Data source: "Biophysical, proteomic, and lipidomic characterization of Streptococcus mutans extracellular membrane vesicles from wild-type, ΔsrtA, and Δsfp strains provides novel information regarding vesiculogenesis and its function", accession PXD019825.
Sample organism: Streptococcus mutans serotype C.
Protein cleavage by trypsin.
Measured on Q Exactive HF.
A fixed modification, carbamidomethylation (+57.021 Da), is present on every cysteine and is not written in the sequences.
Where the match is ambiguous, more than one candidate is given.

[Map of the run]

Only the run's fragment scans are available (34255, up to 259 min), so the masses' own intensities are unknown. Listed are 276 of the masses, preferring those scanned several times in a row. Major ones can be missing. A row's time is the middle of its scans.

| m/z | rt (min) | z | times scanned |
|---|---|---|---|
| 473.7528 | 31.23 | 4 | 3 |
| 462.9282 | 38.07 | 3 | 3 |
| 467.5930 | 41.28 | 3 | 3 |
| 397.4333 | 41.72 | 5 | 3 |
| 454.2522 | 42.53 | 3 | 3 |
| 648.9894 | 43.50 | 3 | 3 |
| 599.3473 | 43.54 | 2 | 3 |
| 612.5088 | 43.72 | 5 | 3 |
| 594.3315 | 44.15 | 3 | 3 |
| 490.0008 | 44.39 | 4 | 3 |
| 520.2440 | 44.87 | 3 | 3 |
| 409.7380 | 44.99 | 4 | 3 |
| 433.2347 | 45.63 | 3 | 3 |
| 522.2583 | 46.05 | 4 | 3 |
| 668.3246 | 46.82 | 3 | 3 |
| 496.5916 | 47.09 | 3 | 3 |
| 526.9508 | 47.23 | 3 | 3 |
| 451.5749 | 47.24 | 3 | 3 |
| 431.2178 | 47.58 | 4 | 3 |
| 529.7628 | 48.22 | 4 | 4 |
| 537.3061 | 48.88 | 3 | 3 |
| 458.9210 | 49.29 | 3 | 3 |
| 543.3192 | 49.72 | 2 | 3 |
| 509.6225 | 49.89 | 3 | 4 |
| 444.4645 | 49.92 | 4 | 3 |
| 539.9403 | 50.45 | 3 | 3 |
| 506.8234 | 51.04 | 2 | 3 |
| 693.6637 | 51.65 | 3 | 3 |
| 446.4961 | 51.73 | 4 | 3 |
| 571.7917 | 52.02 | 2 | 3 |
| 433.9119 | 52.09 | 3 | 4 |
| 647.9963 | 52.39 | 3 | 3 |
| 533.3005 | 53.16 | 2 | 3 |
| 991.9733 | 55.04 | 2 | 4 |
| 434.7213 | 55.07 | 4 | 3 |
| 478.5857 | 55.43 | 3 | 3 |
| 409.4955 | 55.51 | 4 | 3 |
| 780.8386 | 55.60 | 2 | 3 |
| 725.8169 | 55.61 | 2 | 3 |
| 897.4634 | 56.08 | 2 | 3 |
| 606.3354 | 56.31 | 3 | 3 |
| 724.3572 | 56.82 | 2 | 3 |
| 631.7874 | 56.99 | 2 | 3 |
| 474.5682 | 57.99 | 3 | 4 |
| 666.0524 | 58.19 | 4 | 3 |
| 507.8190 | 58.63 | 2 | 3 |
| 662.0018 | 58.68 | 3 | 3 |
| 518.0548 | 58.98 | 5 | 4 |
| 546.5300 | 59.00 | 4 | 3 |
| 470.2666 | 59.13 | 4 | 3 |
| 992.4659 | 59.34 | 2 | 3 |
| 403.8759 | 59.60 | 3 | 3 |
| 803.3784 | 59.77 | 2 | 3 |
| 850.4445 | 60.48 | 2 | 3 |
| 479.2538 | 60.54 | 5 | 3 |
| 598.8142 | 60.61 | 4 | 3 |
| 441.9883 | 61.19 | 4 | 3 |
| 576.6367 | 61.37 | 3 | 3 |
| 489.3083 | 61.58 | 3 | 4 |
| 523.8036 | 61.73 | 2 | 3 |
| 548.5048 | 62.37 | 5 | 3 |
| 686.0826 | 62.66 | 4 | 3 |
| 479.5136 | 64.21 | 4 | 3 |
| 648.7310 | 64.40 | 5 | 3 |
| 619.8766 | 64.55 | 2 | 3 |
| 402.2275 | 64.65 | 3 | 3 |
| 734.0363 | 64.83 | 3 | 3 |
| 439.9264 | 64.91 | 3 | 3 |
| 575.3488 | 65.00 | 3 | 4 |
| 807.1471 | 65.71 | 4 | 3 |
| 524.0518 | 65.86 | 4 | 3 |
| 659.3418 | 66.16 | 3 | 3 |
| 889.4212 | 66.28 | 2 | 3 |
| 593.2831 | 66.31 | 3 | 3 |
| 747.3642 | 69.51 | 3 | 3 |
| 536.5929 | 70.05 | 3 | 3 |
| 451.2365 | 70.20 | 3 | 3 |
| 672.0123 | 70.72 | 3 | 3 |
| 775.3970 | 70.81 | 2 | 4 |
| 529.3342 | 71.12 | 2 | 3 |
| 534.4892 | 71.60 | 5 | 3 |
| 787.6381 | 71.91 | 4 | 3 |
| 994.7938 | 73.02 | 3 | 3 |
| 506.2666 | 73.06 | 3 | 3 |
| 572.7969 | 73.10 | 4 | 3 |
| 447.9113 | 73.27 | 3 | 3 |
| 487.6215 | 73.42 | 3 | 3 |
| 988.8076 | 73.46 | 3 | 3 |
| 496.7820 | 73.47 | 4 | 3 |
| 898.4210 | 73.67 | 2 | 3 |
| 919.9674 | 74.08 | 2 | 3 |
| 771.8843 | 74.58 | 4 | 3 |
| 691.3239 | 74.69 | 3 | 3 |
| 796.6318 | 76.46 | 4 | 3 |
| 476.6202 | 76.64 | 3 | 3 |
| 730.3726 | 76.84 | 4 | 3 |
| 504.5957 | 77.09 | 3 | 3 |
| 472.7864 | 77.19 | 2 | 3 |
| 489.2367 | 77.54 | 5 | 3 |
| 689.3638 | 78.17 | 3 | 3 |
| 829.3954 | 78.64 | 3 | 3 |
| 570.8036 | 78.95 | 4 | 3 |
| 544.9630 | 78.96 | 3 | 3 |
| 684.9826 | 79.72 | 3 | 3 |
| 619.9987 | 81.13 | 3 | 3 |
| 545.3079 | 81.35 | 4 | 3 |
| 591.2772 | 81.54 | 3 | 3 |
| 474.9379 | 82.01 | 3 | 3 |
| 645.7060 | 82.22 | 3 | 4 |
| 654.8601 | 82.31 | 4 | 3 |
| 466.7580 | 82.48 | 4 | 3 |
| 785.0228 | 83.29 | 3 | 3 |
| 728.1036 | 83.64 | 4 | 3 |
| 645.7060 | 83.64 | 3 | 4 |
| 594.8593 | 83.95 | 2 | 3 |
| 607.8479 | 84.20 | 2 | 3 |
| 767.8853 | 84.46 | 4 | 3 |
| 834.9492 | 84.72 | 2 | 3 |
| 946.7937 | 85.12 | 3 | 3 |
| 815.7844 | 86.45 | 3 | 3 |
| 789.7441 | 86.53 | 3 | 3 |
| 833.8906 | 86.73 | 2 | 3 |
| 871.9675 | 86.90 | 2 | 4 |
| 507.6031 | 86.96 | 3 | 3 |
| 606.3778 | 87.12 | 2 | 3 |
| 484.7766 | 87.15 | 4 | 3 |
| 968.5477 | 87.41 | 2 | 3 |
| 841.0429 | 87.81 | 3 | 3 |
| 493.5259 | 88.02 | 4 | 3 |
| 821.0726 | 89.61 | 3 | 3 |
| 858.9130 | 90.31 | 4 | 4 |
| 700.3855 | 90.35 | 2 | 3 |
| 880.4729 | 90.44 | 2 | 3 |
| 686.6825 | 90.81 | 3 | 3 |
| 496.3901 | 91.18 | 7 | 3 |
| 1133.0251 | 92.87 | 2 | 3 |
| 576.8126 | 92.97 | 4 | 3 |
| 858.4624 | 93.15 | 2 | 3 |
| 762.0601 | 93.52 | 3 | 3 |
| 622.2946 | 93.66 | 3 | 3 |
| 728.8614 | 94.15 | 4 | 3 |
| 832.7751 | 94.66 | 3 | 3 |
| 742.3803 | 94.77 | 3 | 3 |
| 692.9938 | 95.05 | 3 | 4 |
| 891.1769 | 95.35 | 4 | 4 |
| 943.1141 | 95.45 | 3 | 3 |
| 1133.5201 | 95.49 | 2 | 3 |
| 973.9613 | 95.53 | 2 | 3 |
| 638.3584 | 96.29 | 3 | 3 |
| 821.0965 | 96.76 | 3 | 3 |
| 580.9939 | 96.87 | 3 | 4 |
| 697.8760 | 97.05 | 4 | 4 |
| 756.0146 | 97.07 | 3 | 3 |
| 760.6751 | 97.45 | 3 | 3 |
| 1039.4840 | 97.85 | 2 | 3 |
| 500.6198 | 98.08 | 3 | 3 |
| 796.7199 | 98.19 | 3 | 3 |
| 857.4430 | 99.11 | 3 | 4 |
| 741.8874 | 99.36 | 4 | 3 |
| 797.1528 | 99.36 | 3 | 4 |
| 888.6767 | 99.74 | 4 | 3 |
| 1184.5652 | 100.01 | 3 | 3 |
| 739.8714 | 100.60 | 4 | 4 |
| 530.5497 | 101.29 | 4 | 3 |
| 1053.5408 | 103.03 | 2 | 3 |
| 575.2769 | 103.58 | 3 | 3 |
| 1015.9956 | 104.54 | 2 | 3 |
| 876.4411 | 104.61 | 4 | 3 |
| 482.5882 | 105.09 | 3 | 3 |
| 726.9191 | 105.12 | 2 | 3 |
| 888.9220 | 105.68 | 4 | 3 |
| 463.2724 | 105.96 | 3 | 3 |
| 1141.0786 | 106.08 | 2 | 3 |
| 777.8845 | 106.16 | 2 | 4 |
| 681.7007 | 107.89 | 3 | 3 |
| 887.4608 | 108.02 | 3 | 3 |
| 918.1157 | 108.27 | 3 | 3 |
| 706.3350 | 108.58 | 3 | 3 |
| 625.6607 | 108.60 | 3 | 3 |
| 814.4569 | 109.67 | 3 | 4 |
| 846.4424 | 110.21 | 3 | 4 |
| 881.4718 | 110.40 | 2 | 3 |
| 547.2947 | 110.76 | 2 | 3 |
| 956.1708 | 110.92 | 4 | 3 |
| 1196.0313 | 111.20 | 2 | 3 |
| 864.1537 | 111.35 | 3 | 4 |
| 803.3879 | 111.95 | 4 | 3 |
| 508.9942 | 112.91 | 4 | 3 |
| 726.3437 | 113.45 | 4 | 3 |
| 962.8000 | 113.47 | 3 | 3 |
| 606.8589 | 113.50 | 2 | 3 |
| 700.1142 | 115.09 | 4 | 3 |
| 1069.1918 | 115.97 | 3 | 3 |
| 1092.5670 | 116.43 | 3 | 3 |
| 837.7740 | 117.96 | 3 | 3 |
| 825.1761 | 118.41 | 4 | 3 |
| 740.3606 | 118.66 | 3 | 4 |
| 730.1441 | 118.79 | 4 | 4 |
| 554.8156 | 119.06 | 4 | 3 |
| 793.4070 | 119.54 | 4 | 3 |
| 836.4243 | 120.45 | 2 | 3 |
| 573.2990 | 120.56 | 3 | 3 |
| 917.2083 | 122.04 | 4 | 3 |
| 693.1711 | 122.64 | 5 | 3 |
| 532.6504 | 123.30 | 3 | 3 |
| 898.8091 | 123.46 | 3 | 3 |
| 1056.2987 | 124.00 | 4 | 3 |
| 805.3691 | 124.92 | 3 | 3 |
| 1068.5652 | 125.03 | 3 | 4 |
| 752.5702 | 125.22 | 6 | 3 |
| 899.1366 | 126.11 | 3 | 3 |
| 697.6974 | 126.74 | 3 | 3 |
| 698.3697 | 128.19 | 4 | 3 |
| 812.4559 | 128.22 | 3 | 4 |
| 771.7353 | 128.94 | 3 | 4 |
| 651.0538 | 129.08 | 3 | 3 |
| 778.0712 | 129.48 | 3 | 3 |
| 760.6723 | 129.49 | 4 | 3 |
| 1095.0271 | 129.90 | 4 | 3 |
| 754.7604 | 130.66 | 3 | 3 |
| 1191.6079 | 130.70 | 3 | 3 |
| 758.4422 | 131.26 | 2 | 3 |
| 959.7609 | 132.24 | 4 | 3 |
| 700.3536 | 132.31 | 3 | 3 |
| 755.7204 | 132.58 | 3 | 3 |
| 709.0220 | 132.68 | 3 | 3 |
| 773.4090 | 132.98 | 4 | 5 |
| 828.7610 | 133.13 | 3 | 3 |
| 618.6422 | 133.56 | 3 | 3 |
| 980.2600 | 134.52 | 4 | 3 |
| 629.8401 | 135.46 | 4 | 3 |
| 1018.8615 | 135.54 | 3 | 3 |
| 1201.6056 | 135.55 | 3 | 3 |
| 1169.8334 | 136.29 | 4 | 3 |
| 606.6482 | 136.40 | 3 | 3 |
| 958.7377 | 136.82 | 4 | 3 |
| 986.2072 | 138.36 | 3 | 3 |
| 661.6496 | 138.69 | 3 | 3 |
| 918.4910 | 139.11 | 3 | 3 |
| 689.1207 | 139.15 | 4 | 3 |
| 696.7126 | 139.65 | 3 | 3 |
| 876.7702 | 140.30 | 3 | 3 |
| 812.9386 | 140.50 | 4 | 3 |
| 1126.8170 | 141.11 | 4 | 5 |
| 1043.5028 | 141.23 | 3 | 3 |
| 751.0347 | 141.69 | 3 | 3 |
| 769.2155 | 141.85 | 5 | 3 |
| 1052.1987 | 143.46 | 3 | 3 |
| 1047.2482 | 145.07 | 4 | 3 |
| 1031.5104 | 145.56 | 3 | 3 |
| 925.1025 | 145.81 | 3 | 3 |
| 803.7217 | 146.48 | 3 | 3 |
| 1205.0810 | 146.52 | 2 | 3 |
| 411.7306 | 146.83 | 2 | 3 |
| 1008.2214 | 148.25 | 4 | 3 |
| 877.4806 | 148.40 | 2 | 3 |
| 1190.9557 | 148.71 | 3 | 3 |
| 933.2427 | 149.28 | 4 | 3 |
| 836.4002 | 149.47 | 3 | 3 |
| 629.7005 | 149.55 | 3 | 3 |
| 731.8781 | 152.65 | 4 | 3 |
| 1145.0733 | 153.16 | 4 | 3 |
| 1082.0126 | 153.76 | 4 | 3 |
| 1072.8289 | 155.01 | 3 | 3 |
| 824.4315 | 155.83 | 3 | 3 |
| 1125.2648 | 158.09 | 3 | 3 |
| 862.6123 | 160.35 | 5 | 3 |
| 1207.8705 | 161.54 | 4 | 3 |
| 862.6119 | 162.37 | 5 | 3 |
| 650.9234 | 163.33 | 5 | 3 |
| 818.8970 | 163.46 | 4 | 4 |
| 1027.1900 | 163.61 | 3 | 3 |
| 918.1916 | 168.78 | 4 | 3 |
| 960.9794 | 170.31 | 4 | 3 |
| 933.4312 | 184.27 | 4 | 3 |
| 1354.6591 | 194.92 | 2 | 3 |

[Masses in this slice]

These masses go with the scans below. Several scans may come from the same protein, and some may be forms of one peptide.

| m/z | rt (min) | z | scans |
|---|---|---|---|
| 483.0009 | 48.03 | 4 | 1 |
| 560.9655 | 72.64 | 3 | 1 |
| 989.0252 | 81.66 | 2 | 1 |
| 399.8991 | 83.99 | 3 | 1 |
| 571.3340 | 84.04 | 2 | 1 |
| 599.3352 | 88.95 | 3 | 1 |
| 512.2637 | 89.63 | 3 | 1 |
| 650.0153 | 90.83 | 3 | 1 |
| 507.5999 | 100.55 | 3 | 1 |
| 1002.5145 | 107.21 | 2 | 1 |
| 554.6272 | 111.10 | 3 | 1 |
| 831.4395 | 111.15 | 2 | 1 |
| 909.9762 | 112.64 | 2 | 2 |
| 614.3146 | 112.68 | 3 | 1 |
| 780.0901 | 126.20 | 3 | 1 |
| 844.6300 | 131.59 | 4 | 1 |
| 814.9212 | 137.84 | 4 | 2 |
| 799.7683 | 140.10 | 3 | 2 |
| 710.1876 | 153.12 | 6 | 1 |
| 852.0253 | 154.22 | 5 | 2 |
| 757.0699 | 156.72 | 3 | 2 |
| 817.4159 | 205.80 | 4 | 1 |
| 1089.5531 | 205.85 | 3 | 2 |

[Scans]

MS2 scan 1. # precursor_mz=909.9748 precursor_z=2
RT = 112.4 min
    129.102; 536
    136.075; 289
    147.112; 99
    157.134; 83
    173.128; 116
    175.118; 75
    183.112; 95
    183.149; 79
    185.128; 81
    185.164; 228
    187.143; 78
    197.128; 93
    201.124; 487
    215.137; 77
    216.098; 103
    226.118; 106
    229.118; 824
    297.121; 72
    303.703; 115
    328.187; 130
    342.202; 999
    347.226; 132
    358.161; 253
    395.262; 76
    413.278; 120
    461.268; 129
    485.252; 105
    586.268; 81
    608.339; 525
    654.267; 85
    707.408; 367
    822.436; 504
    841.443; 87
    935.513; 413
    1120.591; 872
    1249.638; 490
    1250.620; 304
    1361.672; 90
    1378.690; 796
Proposed peptide: LDLVEEGQLDVFNSLK [firm, 99%]
Protein: Septation ring formation regulator EzrA (ezrA, Q8DTQ3)
Marked peaks: y1 at 147.112; y3 at 347.226; y4 at 461.268; y5 at 608.339; y6 at 707.408; y7 at 822.436; y8 at 935.513; y10 at 1120.591; y11 at 1249.638; y12 at 1378.690; b2 at 229.118; b3 at 342.202; y1-H2O at 129.102; y12-NH3 at 1361.672; a2 at 201.124; internal-DLV at 328.187; internal-VEE at 358.161

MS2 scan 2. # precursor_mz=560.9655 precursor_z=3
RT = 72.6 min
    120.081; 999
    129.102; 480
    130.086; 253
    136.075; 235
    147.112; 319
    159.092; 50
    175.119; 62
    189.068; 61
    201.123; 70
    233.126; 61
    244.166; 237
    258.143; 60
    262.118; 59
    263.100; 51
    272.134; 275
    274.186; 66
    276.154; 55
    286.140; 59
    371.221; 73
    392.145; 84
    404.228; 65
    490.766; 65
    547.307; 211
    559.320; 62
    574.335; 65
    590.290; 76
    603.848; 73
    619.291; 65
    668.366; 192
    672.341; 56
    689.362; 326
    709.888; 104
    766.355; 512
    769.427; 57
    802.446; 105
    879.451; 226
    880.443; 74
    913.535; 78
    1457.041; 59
Proposed peptide: NKPYSVLLFDEVEK [firm, 99%]
Protein: Class III stress response-related ATP-dependent Clp protease, ATP-binding subunit (clpC, Q8DS14)
Marked peaks: y1 at 147.112; y2 at 276.154; y5 at 619.291; y6 at 766.355; y7 at 879.451; b5 at 590.290; b6 at 689.362; b7 at 802.446; y1-H2O at 129.102; y1-NH3 at 130.086; y2-H2O at 258.143; b6-NH3 at 672.341; internal-FD at 263.100; internal-FDE at 392.145; imm. F at 120.081; imm. Y at 136.075

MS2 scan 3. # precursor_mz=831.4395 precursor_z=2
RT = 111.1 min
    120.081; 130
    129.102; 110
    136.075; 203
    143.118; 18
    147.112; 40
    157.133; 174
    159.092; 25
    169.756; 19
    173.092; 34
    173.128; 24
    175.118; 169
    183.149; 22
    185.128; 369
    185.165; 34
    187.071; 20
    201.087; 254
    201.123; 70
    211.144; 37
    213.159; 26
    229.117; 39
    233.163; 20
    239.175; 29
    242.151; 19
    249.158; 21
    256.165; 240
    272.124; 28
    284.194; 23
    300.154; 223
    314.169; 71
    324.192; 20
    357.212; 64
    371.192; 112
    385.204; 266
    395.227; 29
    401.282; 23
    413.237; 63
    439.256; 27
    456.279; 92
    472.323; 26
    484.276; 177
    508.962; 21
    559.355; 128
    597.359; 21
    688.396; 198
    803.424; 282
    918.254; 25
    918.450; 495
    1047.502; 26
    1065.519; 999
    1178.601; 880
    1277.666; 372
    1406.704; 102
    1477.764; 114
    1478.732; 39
Proposed peptide: ALAEVLFDDESALIR [firm, 99%]
Protein: Class III stress response-related ATP-dependent Clp protease, ATP-binding subunit (clpC, Q8DS14)
Marked peaks: y1 at 175.118; y3 at 401.282; y4 at 472.323; y5 at 559.355; y6 at 688.396; y7 at 803.424; y8 at 918.450; y9 at 1065.519; y10 at 1178.601; y11 at 1277.666; y12 at 1406.704; b2 at 185.128; b3 at 256.165; b4 at 385.204; b5 at 484.276; b6 at 597.359; y9-H2O at 1047.502; a2 at 157.133; a4 at 357.212; a5 at 456.279; internal-AE-CO at 173.092; internal-VL-CO at 185.165; internal-AE at 201.087; internal-EV-CO at 201.123; internal-VL at 213.159; internal-EV at 229.117; internal-AEV at 300.154; internal-LAE at 314.169; internal-LAEV at 413.237; imm. F at 120.081

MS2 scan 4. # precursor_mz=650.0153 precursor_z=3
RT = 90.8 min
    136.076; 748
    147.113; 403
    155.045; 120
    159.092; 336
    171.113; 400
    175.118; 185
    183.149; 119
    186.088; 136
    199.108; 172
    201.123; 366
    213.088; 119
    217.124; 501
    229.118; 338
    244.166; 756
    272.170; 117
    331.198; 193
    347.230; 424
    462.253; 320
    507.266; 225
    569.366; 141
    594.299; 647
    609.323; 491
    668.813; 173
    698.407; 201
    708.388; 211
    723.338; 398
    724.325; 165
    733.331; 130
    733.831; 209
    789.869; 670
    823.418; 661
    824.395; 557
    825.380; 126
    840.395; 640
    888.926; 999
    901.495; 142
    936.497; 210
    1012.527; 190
Proposed peptide: KLDLVEEGQLDVFN[Deamidated]SLK [firm, 99%]
Protein: Septation ring formation regulator EzrA (ezrA, Q8DTQ3)
Marked peaks: y1 at 147.113; y3 at 347.230; y4 at 462.253; y5 at 609.323; y6 at 708.388; y7 at 823.418; y8 at 936.497; b5 at 569.366; b6 at 698.407; b9 at 1012.527

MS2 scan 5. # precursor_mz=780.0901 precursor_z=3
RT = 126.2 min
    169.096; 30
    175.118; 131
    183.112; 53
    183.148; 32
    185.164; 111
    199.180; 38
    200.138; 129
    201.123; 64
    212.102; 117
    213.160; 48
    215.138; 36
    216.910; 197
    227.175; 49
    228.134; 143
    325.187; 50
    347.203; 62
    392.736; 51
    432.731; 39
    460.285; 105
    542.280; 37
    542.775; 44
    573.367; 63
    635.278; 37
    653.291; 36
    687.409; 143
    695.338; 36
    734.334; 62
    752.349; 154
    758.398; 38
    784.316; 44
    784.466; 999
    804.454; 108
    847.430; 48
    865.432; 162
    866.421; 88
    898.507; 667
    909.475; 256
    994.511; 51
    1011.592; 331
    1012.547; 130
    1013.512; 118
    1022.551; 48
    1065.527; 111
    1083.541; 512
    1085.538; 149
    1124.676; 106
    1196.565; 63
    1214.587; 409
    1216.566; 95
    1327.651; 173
Proposed peptide: EVGTEHVLFAMLLNPNLLATR [firm, 99%]
Protein: Class III stress response-related ATP-dependent Clp protease, ATP-binding subunit (clpC, Q8DS14)
Marked peaks: y1 at 175.118; y3 at 347.203; y4 at 460.285; y5 at 573.367; y6 at 687.409; y7 at 784.466; y7^2 at 392.736; y8 at 898.507; y9 at 1011.592; y10 at 1124.676; b6 at 653.291; b7 at 752.349; b8 at 865.432; b10 at 1083.541; b10^2 at 542.280; b11 at 1214.587; b12 at 1327.651; b6-H2O at 635.278; b7-H2O at 734.334; b8-H2O at 847.430; b9-H2O at 994.511; b10-H2O at 1065.527; b11-H2O at 1196.565; a2 at 201.123; internal-VL-CO at 185.164; internal-LL-CO at 199.180; internal-LN-CO at 200.138; internal-NP at 212.102; internal-VL at 213.160; internal-LL at 227.175; internal-LN at 228.134; internal-LNP at 325.187

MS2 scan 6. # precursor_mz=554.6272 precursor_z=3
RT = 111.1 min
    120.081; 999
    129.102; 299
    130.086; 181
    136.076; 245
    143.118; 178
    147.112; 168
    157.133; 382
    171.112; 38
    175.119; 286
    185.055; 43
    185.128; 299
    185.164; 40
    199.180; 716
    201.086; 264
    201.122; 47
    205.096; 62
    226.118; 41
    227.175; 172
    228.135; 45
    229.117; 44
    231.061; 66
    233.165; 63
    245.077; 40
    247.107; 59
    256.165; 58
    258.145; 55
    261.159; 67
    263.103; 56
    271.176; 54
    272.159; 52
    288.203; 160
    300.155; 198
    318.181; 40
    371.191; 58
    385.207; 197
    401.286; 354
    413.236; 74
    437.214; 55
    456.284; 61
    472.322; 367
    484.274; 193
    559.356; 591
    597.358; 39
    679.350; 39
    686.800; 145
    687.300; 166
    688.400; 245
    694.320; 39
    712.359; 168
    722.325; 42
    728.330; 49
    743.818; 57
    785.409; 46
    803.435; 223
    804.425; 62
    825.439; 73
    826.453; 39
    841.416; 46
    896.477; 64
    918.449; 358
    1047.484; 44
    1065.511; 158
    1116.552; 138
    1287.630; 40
Same neutral mass as scan 3, in a different charge state and at about the same time. The peaks in common include scan 3's b6, y1, y3, y4, y5, y6, y8 and y9.
Proposed peptide: ALAEVLFDDESALIR [firm, 99%]
Protein: Class III stress response-related ATP-dependent Clp protease, ATP-binding subunit (clpC, Q8DS14)
Marked peaks: y1 at 175.119; y2 at 288.203; y3 at 401.286; y4 at 472.322; y5 at 559.356; y6 at 688.400; y8 at 918.449; y9 at 1065.511; b2 at 185.128; b3 at 256.165; b4 at 385.207; b5 at 484.274; b6 at 597.358; y2-NH3 at 271.176; y7-H2O at 785.409; a2 at 157.133; internal-LI-CO at 199.180; internal-AE at 201.086; internal-EV-CO at 201.122; internal-LI at 227.175; internal-EV at 229.117; internal-DD at 231.061; internal-LF-CO at 233.165; internal-DE at 245.077; internal-LF at 261.159; internal-FD at 263.103; internal-SAL at 272.159; internal-AEV at 300.155; internal-LAEV at 413.236; imm. F at 120.081

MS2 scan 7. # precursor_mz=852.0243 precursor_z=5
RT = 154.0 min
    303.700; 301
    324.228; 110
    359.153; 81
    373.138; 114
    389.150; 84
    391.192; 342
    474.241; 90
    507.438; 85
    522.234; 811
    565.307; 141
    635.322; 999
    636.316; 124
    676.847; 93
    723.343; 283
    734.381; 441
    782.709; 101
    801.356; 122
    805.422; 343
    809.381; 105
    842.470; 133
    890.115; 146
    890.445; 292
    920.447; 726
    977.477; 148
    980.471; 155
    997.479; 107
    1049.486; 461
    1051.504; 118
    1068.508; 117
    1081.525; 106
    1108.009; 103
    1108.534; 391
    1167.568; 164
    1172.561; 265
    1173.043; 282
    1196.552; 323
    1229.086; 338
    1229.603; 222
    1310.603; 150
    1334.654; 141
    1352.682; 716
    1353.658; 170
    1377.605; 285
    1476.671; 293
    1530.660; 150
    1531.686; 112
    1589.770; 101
Proposed peptide: DFNEEIASVEKDVLPIIENFDTQEKPFSVLEDKFDR [good, 90%]
Protein: Septation ring formation regulator EzrA (ezrA, Q8DTQ3)
Marked peaks: y4 at 565.307; y6 at 809.381; y11 at 1352.682; y11^2 at 676.847; y13^2 at 805.422; y16^2 at 977.477; y19^2 at 1172.561; y20^2 at 1229.086; b12 at 1377.605; b13 at 1476.671; b14 at 1589.770; y11-H2O at 1334.654; b7-H2O at 801.356; internal-LPI at 324.228; internal-TQE at 359.153
Probable second peptide in the scan: GEMALGQNPVVAYMTWEGYNFEDAVIMSER, charge 4, m/z 852.63; its peaks: b4 at 389.150; y3 at 391.192; y4 at 522.234; y6 at 734.381; y8 at 920.447; b10 at 997.479; y9 at 1049.486; y10 at 1196.552; y11 at 1310.603

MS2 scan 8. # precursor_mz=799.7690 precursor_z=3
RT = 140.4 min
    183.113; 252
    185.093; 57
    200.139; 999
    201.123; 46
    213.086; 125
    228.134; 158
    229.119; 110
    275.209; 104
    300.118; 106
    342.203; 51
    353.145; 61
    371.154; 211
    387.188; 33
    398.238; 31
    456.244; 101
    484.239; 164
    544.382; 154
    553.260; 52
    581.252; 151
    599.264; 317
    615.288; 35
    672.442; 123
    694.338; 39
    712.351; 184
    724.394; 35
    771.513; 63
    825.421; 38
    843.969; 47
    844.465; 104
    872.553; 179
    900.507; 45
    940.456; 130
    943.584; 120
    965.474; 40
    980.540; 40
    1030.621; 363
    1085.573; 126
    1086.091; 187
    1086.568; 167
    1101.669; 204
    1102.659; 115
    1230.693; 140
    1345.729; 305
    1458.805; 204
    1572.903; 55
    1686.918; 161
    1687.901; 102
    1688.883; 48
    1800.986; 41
Proposed peptide: NLPDSAIDLLDEASATVQGLVKK [firm, 99%]
Protein: Class III stress response-related ATP-dependent Clp protease, ATP-binding subunit (clpC, Q8DS14)
Marked peaks: y2 at 275.209; y5 at 544.382; y6 at 672.442; y7 at 771.513; y8 at 872.553; y9 at 943.584; y10 at 1030.621; y11 at 1101.669; y12 at 1230.693; y13 at 1345.729; y14 at 1458.805; y16 at 1686.918; y16^2 at 843.969; y17^2 at 900.507; y21^2 at 1085.573; b2 at 228.134; b6-NH3 at 581.252; b7-NH3 at 694.338; a2 at 200.139; internal-TV-H2O at 183.113; internal-PD-CO at 185.093; internal-TV at 201.123; internal-PD at 213.086; internal-ID at 229.119; internal-PDS at 300.118; internal-IDL at 342.203; internal-PDSA at 371.154; internal-DSAI at 387.188; internal-VQGL at 398.238; internal-PDSAI at 484.239; internal-PDSAID at 599.264

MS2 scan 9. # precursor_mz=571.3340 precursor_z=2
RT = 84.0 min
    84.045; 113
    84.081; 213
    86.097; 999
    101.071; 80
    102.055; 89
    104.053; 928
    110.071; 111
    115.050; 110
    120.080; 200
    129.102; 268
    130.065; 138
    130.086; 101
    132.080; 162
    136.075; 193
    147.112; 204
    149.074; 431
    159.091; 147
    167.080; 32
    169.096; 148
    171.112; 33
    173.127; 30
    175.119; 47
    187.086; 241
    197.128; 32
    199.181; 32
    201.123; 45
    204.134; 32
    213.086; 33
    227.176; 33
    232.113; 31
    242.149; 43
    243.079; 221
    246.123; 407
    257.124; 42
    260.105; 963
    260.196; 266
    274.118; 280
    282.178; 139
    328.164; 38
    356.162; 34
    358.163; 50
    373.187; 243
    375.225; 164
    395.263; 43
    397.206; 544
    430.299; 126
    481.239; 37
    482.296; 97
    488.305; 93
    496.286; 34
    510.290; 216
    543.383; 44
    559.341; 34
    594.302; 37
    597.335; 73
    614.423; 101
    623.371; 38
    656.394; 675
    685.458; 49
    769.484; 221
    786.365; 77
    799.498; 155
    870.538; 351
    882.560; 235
Proposed peptide: MQILPAIDIK [firm, 99%]
Protein: 1-(5-phosphoribosyl)-5-[(5-phosphoribosylamino)methylideneamino] imidazole-4-carboxamide isomerase (hisA, Q8DTR2)
Marked peaks: y1 at 147.112; y2 at 260.196; y3 at 375.225; y4 at 488.305; y5 at 559.341; y6 at 656.394; y7 at 769.484; y8 at 882.560; b2 at 260.105; b3 at 373.187; y1-H2O at 129.102; y1-NH3 at 130.086; b2-NH3 at 243.079; b3-NH3 at 356.162; a2 at 232.113; internal-PA at 169.096; internal-IL-CO at 199.181; internal-IL at 227.176; internal-QI at 242.149; internal-LPA at 282.178; internal-ILPA at 395.263; internal-PAID at 397.206; internal-PAIDI at 510.290; imm. Q-NH3 at 84.045; imm. K-NH3 at 84.081; imm. L/I at 86.097; imm. Q at 101.071; imm. M at 104.053

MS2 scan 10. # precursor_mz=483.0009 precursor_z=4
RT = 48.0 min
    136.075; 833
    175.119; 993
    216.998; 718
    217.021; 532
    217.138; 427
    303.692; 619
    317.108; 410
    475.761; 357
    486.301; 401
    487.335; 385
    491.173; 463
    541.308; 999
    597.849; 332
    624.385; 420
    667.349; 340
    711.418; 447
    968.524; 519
Proposed peptide: SSSNDIMLLEQSHALKR [firm, 99%]
Protein: Class III stress response-related ATP-dependent Clp protease, ATP-binding subunit (clpC, Q8DS14)
Marked peaks: y1 at 175.119; y4 at 487.335; y5 at 624.385; y6 at 711.418; y8 at 968.524; y9^2 at 541.308; y10^2 at 597.849; b5 at 491.173; y8-H2O^2 at 475.761; internal-SND at 317.108

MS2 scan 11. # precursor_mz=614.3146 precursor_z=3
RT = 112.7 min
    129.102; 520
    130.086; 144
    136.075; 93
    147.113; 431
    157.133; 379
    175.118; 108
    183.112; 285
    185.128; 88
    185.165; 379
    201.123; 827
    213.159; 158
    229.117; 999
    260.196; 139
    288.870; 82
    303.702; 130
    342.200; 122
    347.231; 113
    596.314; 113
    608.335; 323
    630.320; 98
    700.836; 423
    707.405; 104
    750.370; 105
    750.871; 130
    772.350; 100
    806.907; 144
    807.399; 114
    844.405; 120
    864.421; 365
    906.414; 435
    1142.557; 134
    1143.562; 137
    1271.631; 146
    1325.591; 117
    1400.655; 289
Against scan 1, the neutral mass is about 21.99 Da heavier. The peaks in common include that scan's b2, b3, y1, y3, y5 and y6. Shifted by that mass: scan 1's y7 to 844.405, y11 to 1271.631, y12 to 1400.655.
Proposed peptide: LDLVEEGQLDVFNSLK + a sodium ion in place of a proton (+21.982 Da) (site open) [good, 90%]
Protein: Septation ring formation regulator EzrA (ezrA, Q8DTQ3)
Marked peaks: y1 at 147.113; y2 at 260.196; y3 at 347.231; y5 at 608.335; y6 at 707.405; y7 at 844.405; y11 at 1271.631; y12 at 1400.655; y12^2 at 700.836; y13^2 at 750.370; y14^2 at 806.907; y15^2 at 864.421; b2 at 229.117; b3 at 342.200; y1-H2O at 129.102; y1-NH3 at 130.086; a2 at 201.123; internal-LV-CO at 185.165; internal-LV at 213.159; y13^2 iso1 at 750.871

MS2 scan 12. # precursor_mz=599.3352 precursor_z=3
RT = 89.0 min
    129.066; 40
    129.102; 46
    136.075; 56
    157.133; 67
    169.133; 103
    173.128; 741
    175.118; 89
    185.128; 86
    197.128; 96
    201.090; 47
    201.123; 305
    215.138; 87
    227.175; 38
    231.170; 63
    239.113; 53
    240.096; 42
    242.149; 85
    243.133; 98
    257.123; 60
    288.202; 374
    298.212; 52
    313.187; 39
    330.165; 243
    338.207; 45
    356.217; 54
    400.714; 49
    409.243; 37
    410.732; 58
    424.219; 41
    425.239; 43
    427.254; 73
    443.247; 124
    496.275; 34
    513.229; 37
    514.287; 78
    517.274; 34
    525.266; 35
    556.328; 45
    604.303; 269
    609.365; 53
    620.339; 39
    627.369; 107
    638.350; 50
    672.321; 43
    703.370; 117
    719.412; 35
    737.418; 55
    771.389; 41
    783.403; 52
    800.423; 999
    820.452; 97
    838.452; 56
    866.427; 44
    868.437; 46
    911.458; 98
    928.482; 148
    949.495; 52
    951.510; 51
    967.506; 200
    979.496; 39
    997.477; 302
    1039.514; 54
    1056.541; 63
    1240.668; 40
Proposed peptide: SLEIIALQQPVSNDLR [firm, 99%]
Protein: Phosphate-specific transport system accessory protein PhoU (phoU, A0AAX1K416)
Marked peaks: y1 at 175.118; y2 at 288.202; y4 at 517.274; y5 at 604.303; y6 at 703.370; y7 at 800.423; y7^2 at 400.714; y8 at 928.482; y9 at 1056.541; y11 at 1240.668; b2 at 201.123; b3 at 330.165; b4 at 443.247; b5 at 556.328; b6 at 627.369; y7-NH3 at 783.403; y8-NH3 at 911.458; y9-NH3 at 1039.514; b4-H2O at 425.239; b6-H2O at 609.365; a2 at 173.128; internal-IA-CO at 157.133; internal-PV-CO at 169.133; internal-IA at 185.128; internal-PV at 197.128; internal-LE-CO at 215.138; internal-II at 227.175; internal-LQ at 242.149; internal-LE at 243.133; internal-QQ at 257.123; internal-IIA at 298.212; internal-ALQ at 313.187; internal-LEI-H2O at 338.207; internal-LEI at 356.217; internal-EIIA at 427.254; internal-PVSND at 513.229

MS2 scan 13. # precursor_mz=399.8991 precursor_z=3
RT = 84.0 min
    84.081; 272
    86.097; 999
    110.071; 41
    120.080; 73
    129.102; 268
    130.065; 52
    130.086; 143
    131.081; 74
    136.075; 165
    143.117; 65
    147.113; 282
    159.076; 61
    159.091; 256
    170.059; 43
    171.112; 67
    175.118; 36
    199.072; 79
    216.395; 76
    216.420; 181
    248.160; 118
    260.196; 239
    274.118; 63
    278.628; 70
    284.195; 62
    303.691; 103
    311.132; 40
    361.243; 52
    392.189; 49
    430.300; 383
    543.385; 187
Proposed peptide: none found

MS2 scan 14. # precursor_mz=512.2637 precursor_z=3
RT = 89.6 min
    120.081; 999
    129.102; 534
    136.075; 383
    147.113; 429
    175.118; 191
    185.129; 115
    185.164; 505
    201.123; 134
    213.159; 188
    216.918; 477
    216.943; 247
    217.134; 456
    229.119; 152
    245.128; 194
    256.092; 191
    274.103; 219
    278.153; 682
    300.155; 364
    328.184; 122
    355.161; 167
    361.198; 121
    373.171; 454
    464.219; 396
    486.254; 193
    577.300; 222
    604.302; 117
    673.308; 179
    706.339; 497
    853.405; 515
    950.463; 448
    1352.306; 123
Proposed peptide: IVDSAVPFELADMK [firm, 99%]
Protein: Class III stress response-related ATP-dependent Clp protease, ATP-binding subunit (clpC, Q8DS14)
Marked peaks: y1 at 147.113; y2 at 278.153; y4 at 464.219; y5 at 577.300; y6 at 706.339; y7 at 853.405; y8 at 950.463; y11^2 at 604.302; b2 at 213.159; b3 at 328.184; b5 at 486.254; y1-H2O at 129.102; a2 at 185.164; internal-LA at 185.129; internal-PF-CO at 217.134; internal-PF at 245.128; internal-DSA-H2O at 256.092; internal-DSA at 274.103; internal-LAD at 300.155; internal-VDSA at 373.171; imm. F at 120.081

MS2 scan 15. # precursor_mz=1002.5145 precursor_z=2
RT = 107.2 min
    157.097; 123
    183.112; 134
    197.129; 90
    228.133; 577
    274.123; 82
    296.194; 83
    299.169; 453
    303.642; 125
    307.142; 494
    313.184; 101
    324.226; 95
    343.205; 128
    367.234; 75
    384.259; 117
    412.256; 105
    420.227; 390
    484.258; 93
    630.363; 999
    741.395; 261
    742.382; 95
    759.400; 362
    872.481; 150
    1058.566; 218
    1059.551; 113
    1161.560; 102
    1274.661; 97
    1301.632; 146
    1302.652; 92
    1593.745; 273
Proposed peptide: GVAALYQNEWIEPILCK [firm, 99%]
Protein: ATP-binding protein (SMU_683, Q8DV33)
Marked peaks: y2 at 307.142; y3 at 420.227; y5 at 630.363; y6 at 759.400; y7 at 872.481; y8 at 1058.566; y10 at 1301.632; b2 at 157.097; b3 at 228.133; b4 at 299.169; b5 at 412.256; y6-H2O at 741.395; y6-NH3 at 742.382; a5 at 384.259; internal-LC at 274.123; internal-PIL at 324.226; internal-PILC at 484.258

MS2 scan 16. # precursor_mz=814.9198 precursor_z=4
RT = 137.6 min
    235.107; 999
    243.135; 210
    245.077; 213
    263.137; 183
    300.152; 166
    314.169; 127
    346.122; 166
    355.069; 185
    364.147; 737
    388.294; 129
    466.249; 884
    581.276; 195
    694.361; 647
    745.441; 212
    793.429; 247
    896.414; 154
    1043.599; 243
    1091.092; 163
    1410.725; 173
Proposed peptide: AYEIAATDEIIDNYFKDIQNLAVEEIKK [tentative, 60%]
Protein: Phosphate-specific transport system accessory protein PhoU (phoU, A0AAX1K416), if the peptide is right
Marked peaks: y3 at 388.294; y6 at 745.441; y9 at 1043.599; b2 at 235.107; b3 at 364.147; internal-AVE at 300.152; internal-EIA at 314.169; internal-TDE at 346.122

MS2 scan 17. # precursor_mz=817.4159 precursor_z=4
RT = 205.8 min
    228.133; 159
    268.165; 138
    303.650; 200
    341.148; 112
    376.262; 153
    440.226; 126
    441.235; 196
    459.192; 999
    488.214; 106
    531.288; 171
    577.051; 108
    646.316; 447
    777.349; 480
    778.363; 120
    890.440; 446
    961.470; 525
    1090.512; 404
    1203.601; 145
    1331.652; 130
Proposed peptide: NLPGIPQDFLSVFFTTSAQLEALMDELNR [good, 90%]
Protein: Septation ring formation regulator EzrA (ezrA, Q8DTQ3)
Marked peaks: y4 at 531.288; y5 at 646.316; y6 at 777.349; y7 at 890.440; y8 at 961.470; y9 at 1090.512; y10 at 1203.601; y11 at 1331.652; b2 at 228.133; internal-LPG at 268.165; internal-PQDF at 488.214

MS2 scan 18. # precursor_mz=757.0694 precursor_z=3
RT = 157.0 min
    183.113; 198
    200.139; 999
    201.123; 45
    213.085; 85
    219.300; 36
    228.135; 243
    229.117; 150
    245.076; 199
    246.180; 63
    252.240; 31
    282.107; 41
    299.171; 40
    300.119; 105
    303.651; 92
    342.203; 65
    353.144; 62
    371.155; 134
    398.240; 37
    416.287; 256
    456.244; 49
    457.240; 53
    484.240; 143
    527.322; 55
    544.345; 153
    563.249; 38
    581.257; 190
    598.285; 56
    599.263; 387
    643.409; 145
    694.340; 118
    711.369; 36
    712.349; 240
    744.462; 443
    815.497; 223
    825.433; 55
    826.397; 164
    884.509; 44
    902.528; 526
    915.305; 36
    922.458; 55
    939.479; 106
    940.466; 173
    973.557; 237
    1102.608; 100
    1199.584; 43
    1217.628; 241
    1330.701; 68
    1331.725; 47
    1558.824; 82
Against scan 8, the neutral mass is about 128.10 Da lighter. Recurring here: that scan's b2. Moved by the same mass: scan 8's y5 to 416.287 (y4 here), y6 to 544.345 (y5 here), y7 to 643.409 (y6 here), y8 to 744.462 (y7 here), y9 to 815.497 (y8 here).
Proposed peptide: NLPDSAIDLLDEASATVQGLVK [firm, 99%]
Protein: Class III stress response-related ATP-dependent Clp protease, ATP-binding subunit (clpC, Q8DS14)
Marked peaks: y2 at 246.180; y4 at 416.287; y5 at 544.345; y6 at 643.409; y7 at 744.462; y8 at 815.497; y9 at 902.528; y10 at 973.557; y11 at 1102.608; y12 at 1217.628; y13 at 1330.701; y15 at 1558.824; b2 at 228.135; b6 at 598.285; b7 at 711.369; b8 at 826.397; b9 at 939.479; y5-NH3 at 527.322; y9-H2O at 884.509; b6-NH3 at 581.257; b7-NH3 at 694.340; b9-NH3 at 922.458; a2 at 200.139; internal-TV-H2O at 183.113; internal-TV at 201.123; internal-PD at 213.085; internal-ID at 229.117; internal-DE at 245.076; internal-PDS-H2O at 282.107; internal-QGL at 299.171; internal-PDS at 300.119; internal-IDL at 342.203; internal-PDSA at 371.155; internal-VQGL at 398.240; internal-PDSAI at 484.240; internal-PDSAID at 599.263

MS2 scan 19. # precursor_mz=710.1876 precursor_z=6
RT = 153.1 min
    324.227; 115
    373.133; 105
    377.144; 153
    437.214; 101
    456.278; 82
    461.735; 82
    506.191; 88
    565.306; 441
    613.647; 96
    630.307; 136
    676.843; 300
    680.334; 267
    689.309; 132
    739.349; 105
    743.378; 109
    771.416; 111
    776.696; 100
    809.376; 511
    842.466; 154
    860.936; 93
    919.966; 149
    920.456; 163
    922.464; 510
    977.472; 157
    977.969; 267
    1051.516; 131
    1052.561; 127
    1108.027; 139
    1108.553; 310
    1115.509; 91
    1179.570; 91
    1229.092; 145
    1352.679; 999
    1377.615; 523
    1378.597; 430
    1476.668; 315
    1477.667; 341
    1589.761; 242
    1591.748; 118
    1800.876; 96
Same neutral mass as scan 7, in a different charge state. Shared peaks include scan 7's b13, b14, y4, y6, y11, y11^2, y16^2 and y20^2.
Proposed peptide: DFNEEIASVEKDVLPIIENFDTQEKPFSVLEDKFDR [good, 90%]
Protein: Septation ring formation regulator EzrA (ezrA, Q8DTQ3)
Marked peaks: y3 at 437.214; y4 at 565.306; y5 at 680.334; y6 at 809.376; y7 at 922.464; y7^2 at 461.735; y9 at 1108.553; y11 at 1352.679; y11^2 at 676.843; y15^2 at 919.966; y15^3 at 613.647; y16^2 at 977.472; y18^2 at 1108.027; y20^2 at 1229.092; b3 at 377.144; b4 at 506.191; b12 at 1377.615; b12^2 at 689.309; b13 at 1476.668; b14 at 1589.761; y14-NH3^2 at 860.936; internal-LPI at 324.227; internal-NEE at 373.133; internal-KDVL at 456.278; y16^2 iso1 at 977.969; b13 iso1 at 1477.667

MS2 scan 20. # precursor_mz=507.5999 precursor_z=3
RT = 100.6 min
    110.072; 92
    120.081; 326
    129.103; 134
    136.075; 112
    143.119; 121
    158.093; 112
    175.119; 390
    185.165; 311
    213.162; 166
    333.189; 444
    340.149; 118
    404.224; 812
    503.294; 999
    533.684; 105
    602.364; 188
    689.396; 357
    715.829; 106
Proposed peptide: VLELDMMSVVAGTR [firm, 99%]
Protein: Class III stress response-related ATP-dependent Clp protease, ATP-binding subunit (clpC, Q8DS14)
Marked peaks: y1 at 175.119; y3 at 333.189; y4 at 404.224; y5 at 503.294; y6 at 602.364; y7 at 689.396; b2 at 213.162; y1-NH3 at 158.093; a2 at 185.165

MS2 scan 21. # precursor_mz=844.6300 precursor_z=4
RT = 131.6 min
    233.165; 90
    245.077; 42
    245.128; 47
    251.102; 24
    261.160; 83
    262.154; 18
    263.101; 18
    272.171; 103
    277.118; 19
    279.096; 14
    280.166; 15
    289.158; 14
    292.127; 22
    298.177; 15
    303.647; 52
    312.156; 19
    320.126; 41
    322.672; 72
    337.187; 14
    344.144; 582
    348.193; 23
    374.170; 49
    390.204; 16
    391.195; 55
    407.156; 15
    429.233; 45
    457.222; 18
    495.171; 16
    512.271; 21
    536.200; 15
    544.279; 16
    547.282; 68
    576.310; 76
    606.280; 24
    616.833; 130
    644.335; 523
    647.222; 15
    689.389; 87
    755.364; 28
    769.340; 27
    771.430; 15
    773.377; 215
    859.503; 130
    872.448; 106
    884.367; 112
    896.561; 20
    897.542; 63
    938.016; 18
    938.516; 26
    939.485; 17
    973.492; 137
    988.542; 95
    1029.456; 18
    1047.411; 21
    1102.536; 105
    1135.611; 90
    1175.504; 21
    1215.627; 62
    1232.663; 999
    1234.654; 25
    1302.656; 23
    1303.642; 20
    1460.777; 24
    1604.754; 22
Proposed peptide: LFETDYDYQGSFDEISYSLETVEPGVTDR [firm, 99%]
Protein: Septation ring formation regulator EzrA (ezrA, Q8DTQ3)
Marked peaks: y3 at 391.195; y5 at 547.282; y6 at 644.335; y6^2 at 322.672; y7 at 773.377; y8 at 872.448; y9 at 973.492; y10 at 1102.536; y11 at 1215.627; y12 at 1302.656; b2 at 261.160; b3 at 390.204; b5 at 606.280; b6 at 769.340; b7 at 884.367; b9 at 1175.504; y3-NH3 at 374.170; y7-H2O at 755.364; a2 at 233.165; internal-GSF at 292.127; internal-DYQ at 407.156; internal-TDYD at 495.171
Probable second peptide in the scan: DIDIPFEGIISNISR, charge 2, m/z 844.95; its peaks: b3 at 344.144; y5 at 576.310; y8 at 859.503; y9 at 988.542; y10 at 1135.611; y11 at 1232.663; y13 at 1460.777

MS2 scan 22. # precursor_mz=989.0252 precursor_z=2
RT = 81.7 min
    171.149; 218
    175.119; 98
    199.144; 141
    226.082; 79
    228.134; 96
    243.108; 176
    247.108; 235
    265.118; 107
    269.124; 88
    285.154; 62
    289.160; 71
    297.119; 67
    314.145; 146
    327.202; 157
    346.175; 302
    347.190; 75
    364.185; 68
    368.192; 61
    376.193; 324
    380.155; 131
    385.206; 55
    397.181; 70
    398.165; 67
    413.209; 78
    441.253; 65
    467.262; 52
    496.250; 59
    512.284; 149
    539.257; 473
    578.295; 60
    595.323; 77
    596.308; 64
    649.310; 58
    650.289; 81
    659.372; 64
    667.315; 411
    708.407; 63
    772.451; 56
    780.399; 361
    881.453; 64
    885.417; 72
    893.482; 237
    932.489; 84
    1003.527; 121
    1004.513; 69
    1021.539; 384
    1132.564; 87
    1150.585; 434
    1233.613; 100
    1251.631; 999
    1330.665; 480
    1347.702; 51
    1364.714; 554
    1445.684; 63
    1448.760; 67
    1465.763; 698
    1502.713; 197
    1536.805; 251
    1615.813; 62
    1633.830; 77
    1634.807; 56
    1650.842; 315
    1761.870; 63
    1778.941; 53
Proposed peptide: VVQNATLTEQLLQYSNR [firm, 99%]
Protein: Septation ring formation regulator EzrA (ezrA, Q8DTQ3)
Marked peaks: y1 at 175.119; y2 at 289.160; y3 at 376.193; y4 at 539.257; y5 at 667.315; y6 at 780.399; y7 at 893.482; y8 at 1021.539; y9 at 1150.585; y10 at 1251.631; y11 at 1364.714; y12 at 1465.763; y13 at 1536.805; y14 at 1650.842; b2 at 199.144; b3 at 327.202; b5 at 512.284; y5-H2O at 649.310; y5-NH3 at 650.289; y8-H2O at 1003.527; y8-NH3 at 1004.513; y9-H2O at 1132.564; y10-H2O at 1233.613; y14-NH3 at 1633.830; y15-NH3 at 1761.870; b6-H2O at 595.323; b6-NH3 at 596.308; b7-H2O at 708.407; a2 at 171.149; internal-VQ at 228.134; internal-QN at 243.108; internal-QNA at 314.145
Probable second peptide in the scan: YTVLGDPTEACLNVVAEK, charge 2, m/z 989.99; its peaks: b2 at 265.118; y3 at 347.190; b3 at 364.185; y6 at 659.372; y7 at 772.451; y8 at 932.489; y12 at 1330.665; y13 at 1445.684; y14 at 1502.713

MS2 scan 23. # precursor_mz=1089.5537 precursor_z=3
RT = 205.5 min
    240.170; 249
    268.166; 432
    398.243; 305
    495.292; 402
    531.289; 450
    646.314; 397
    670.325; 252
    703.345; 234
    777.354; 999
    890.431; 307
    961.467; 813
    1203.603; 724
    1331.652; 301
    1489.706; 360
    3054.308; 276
Same neutral mass as scan 17, at another charge and at about the same time. The peaks in common include that scan's y4, y5, y6, y7, y8, y10 and y11.
Proposed peptide: NLPGIPQDFLSVFFTTSAQLEALMDELNR [good, 90%]
Protein: Septation ring formation regulator EzrA (ezrA, Q8DTQ3)
Marked peaks: y4 at 531.289; y5 at 646.314; y6 at 777.354; y7 at 890.431; y8 at 961.467; y10 at 1203.603; y11 at 1331.652; y13 at 1489.706; b5 at 495.292; internal-LPG at 268.166

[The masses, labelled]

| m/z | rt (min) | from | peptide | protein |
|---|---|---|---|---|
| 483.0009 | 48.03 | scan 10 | SSSNDIMLLEQSHALKR | clpC |
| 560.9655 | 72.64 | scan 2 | NKPYSVLLFDEVEK | clpC |
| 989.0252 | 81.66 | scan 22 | VVQNATLTEQLLQYSNR | ezrA |
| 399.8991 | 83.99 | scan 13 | unlabelled | - |
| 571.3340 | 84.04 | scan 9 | MQILPAIDIK | hisA |
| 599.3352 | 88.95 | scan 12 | SLEIIALQQPVSNDLR | phoU |
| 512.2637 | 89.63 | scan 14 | IVDSAVPFELADMK | clpC |
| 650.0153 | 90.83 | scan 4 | KLDLVEEGQLDVFN[Deamidated]SLK | ezrA |
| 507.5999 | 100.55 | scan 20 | VLELDMMSVVAGTR | clpC |
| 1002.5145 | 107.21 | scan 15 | GVAALYQNEWIEPILCK | ATP-binding protein (Q8DV33) |
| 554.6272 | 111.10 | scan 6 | ALAEVLFDDESALIR | clpC |
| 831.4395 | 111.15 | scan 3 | ALAEVLFDDESALIR | clpC |
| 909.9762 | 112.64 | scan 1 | LDLVEEGQLDVFNSLK | ezrA |
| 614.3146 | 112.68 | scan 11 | LDLVEEGQLDVFNSLK with a sodium ion in place of a proton (+21.982 Da) (unlocalised) | ezrA |
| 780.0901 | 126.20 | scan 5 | EVGTEHVLFAMLLNPNLLATR | clpC |
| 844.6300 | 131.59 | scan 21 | LFETDYDYQGSFDEISYSLETVEPGVTDR | ezrA |
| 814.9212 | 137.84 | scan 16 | AYEIAATDEIIDNYFKDIQNLAVEEIKK (uncertain) | phoU, if the peptide is right |
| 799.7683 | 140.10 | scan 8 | NLPDSAIDLLDEASATVQGLVKK | clpC |
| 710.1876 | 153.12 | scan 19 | DFNEEIASVEKDVLPIIENFDTQEKPFSVLEDKFDR | ezrA |
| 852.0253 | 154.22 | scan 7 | DFNEEIASVEKDVLPIIENFDTQEKPFSVLEDKFDR | ezrA |
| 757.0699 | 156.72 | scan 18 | NLPDSAIDLLDEASATVQGLVK | clpC |
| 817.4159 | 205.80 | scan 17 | NLPGIPQDFLSVFFTTSAQLEALMDELNR | ezrA |
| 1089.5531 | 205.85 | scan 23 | NLPGIPQDFLSVFFTTSAQLEALMDELNR | ezrA |

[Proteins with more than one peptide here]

- Scans 1, 4, 7, 11, 17, 19, 21, 22 and 23: 6 peptides of Septation ring formation regulator EzrA (ezrA, Q8DTQ3). These scans cover residues 355-390, 394-410, 441-469, 498-514 and 532-560 of its 574 residues.
- Scans 2, 3, 5, 6, 8, 10, 14, 18 and 20: 8 peptides of Class III stress response-related ATP-dependent Clp protease, ATP-binding subunit (clpC, Q8DS14). These scans cover residues 74-90, 106-126, 255-282, 417-439, 564-578 and 615-628 of its 813 residues.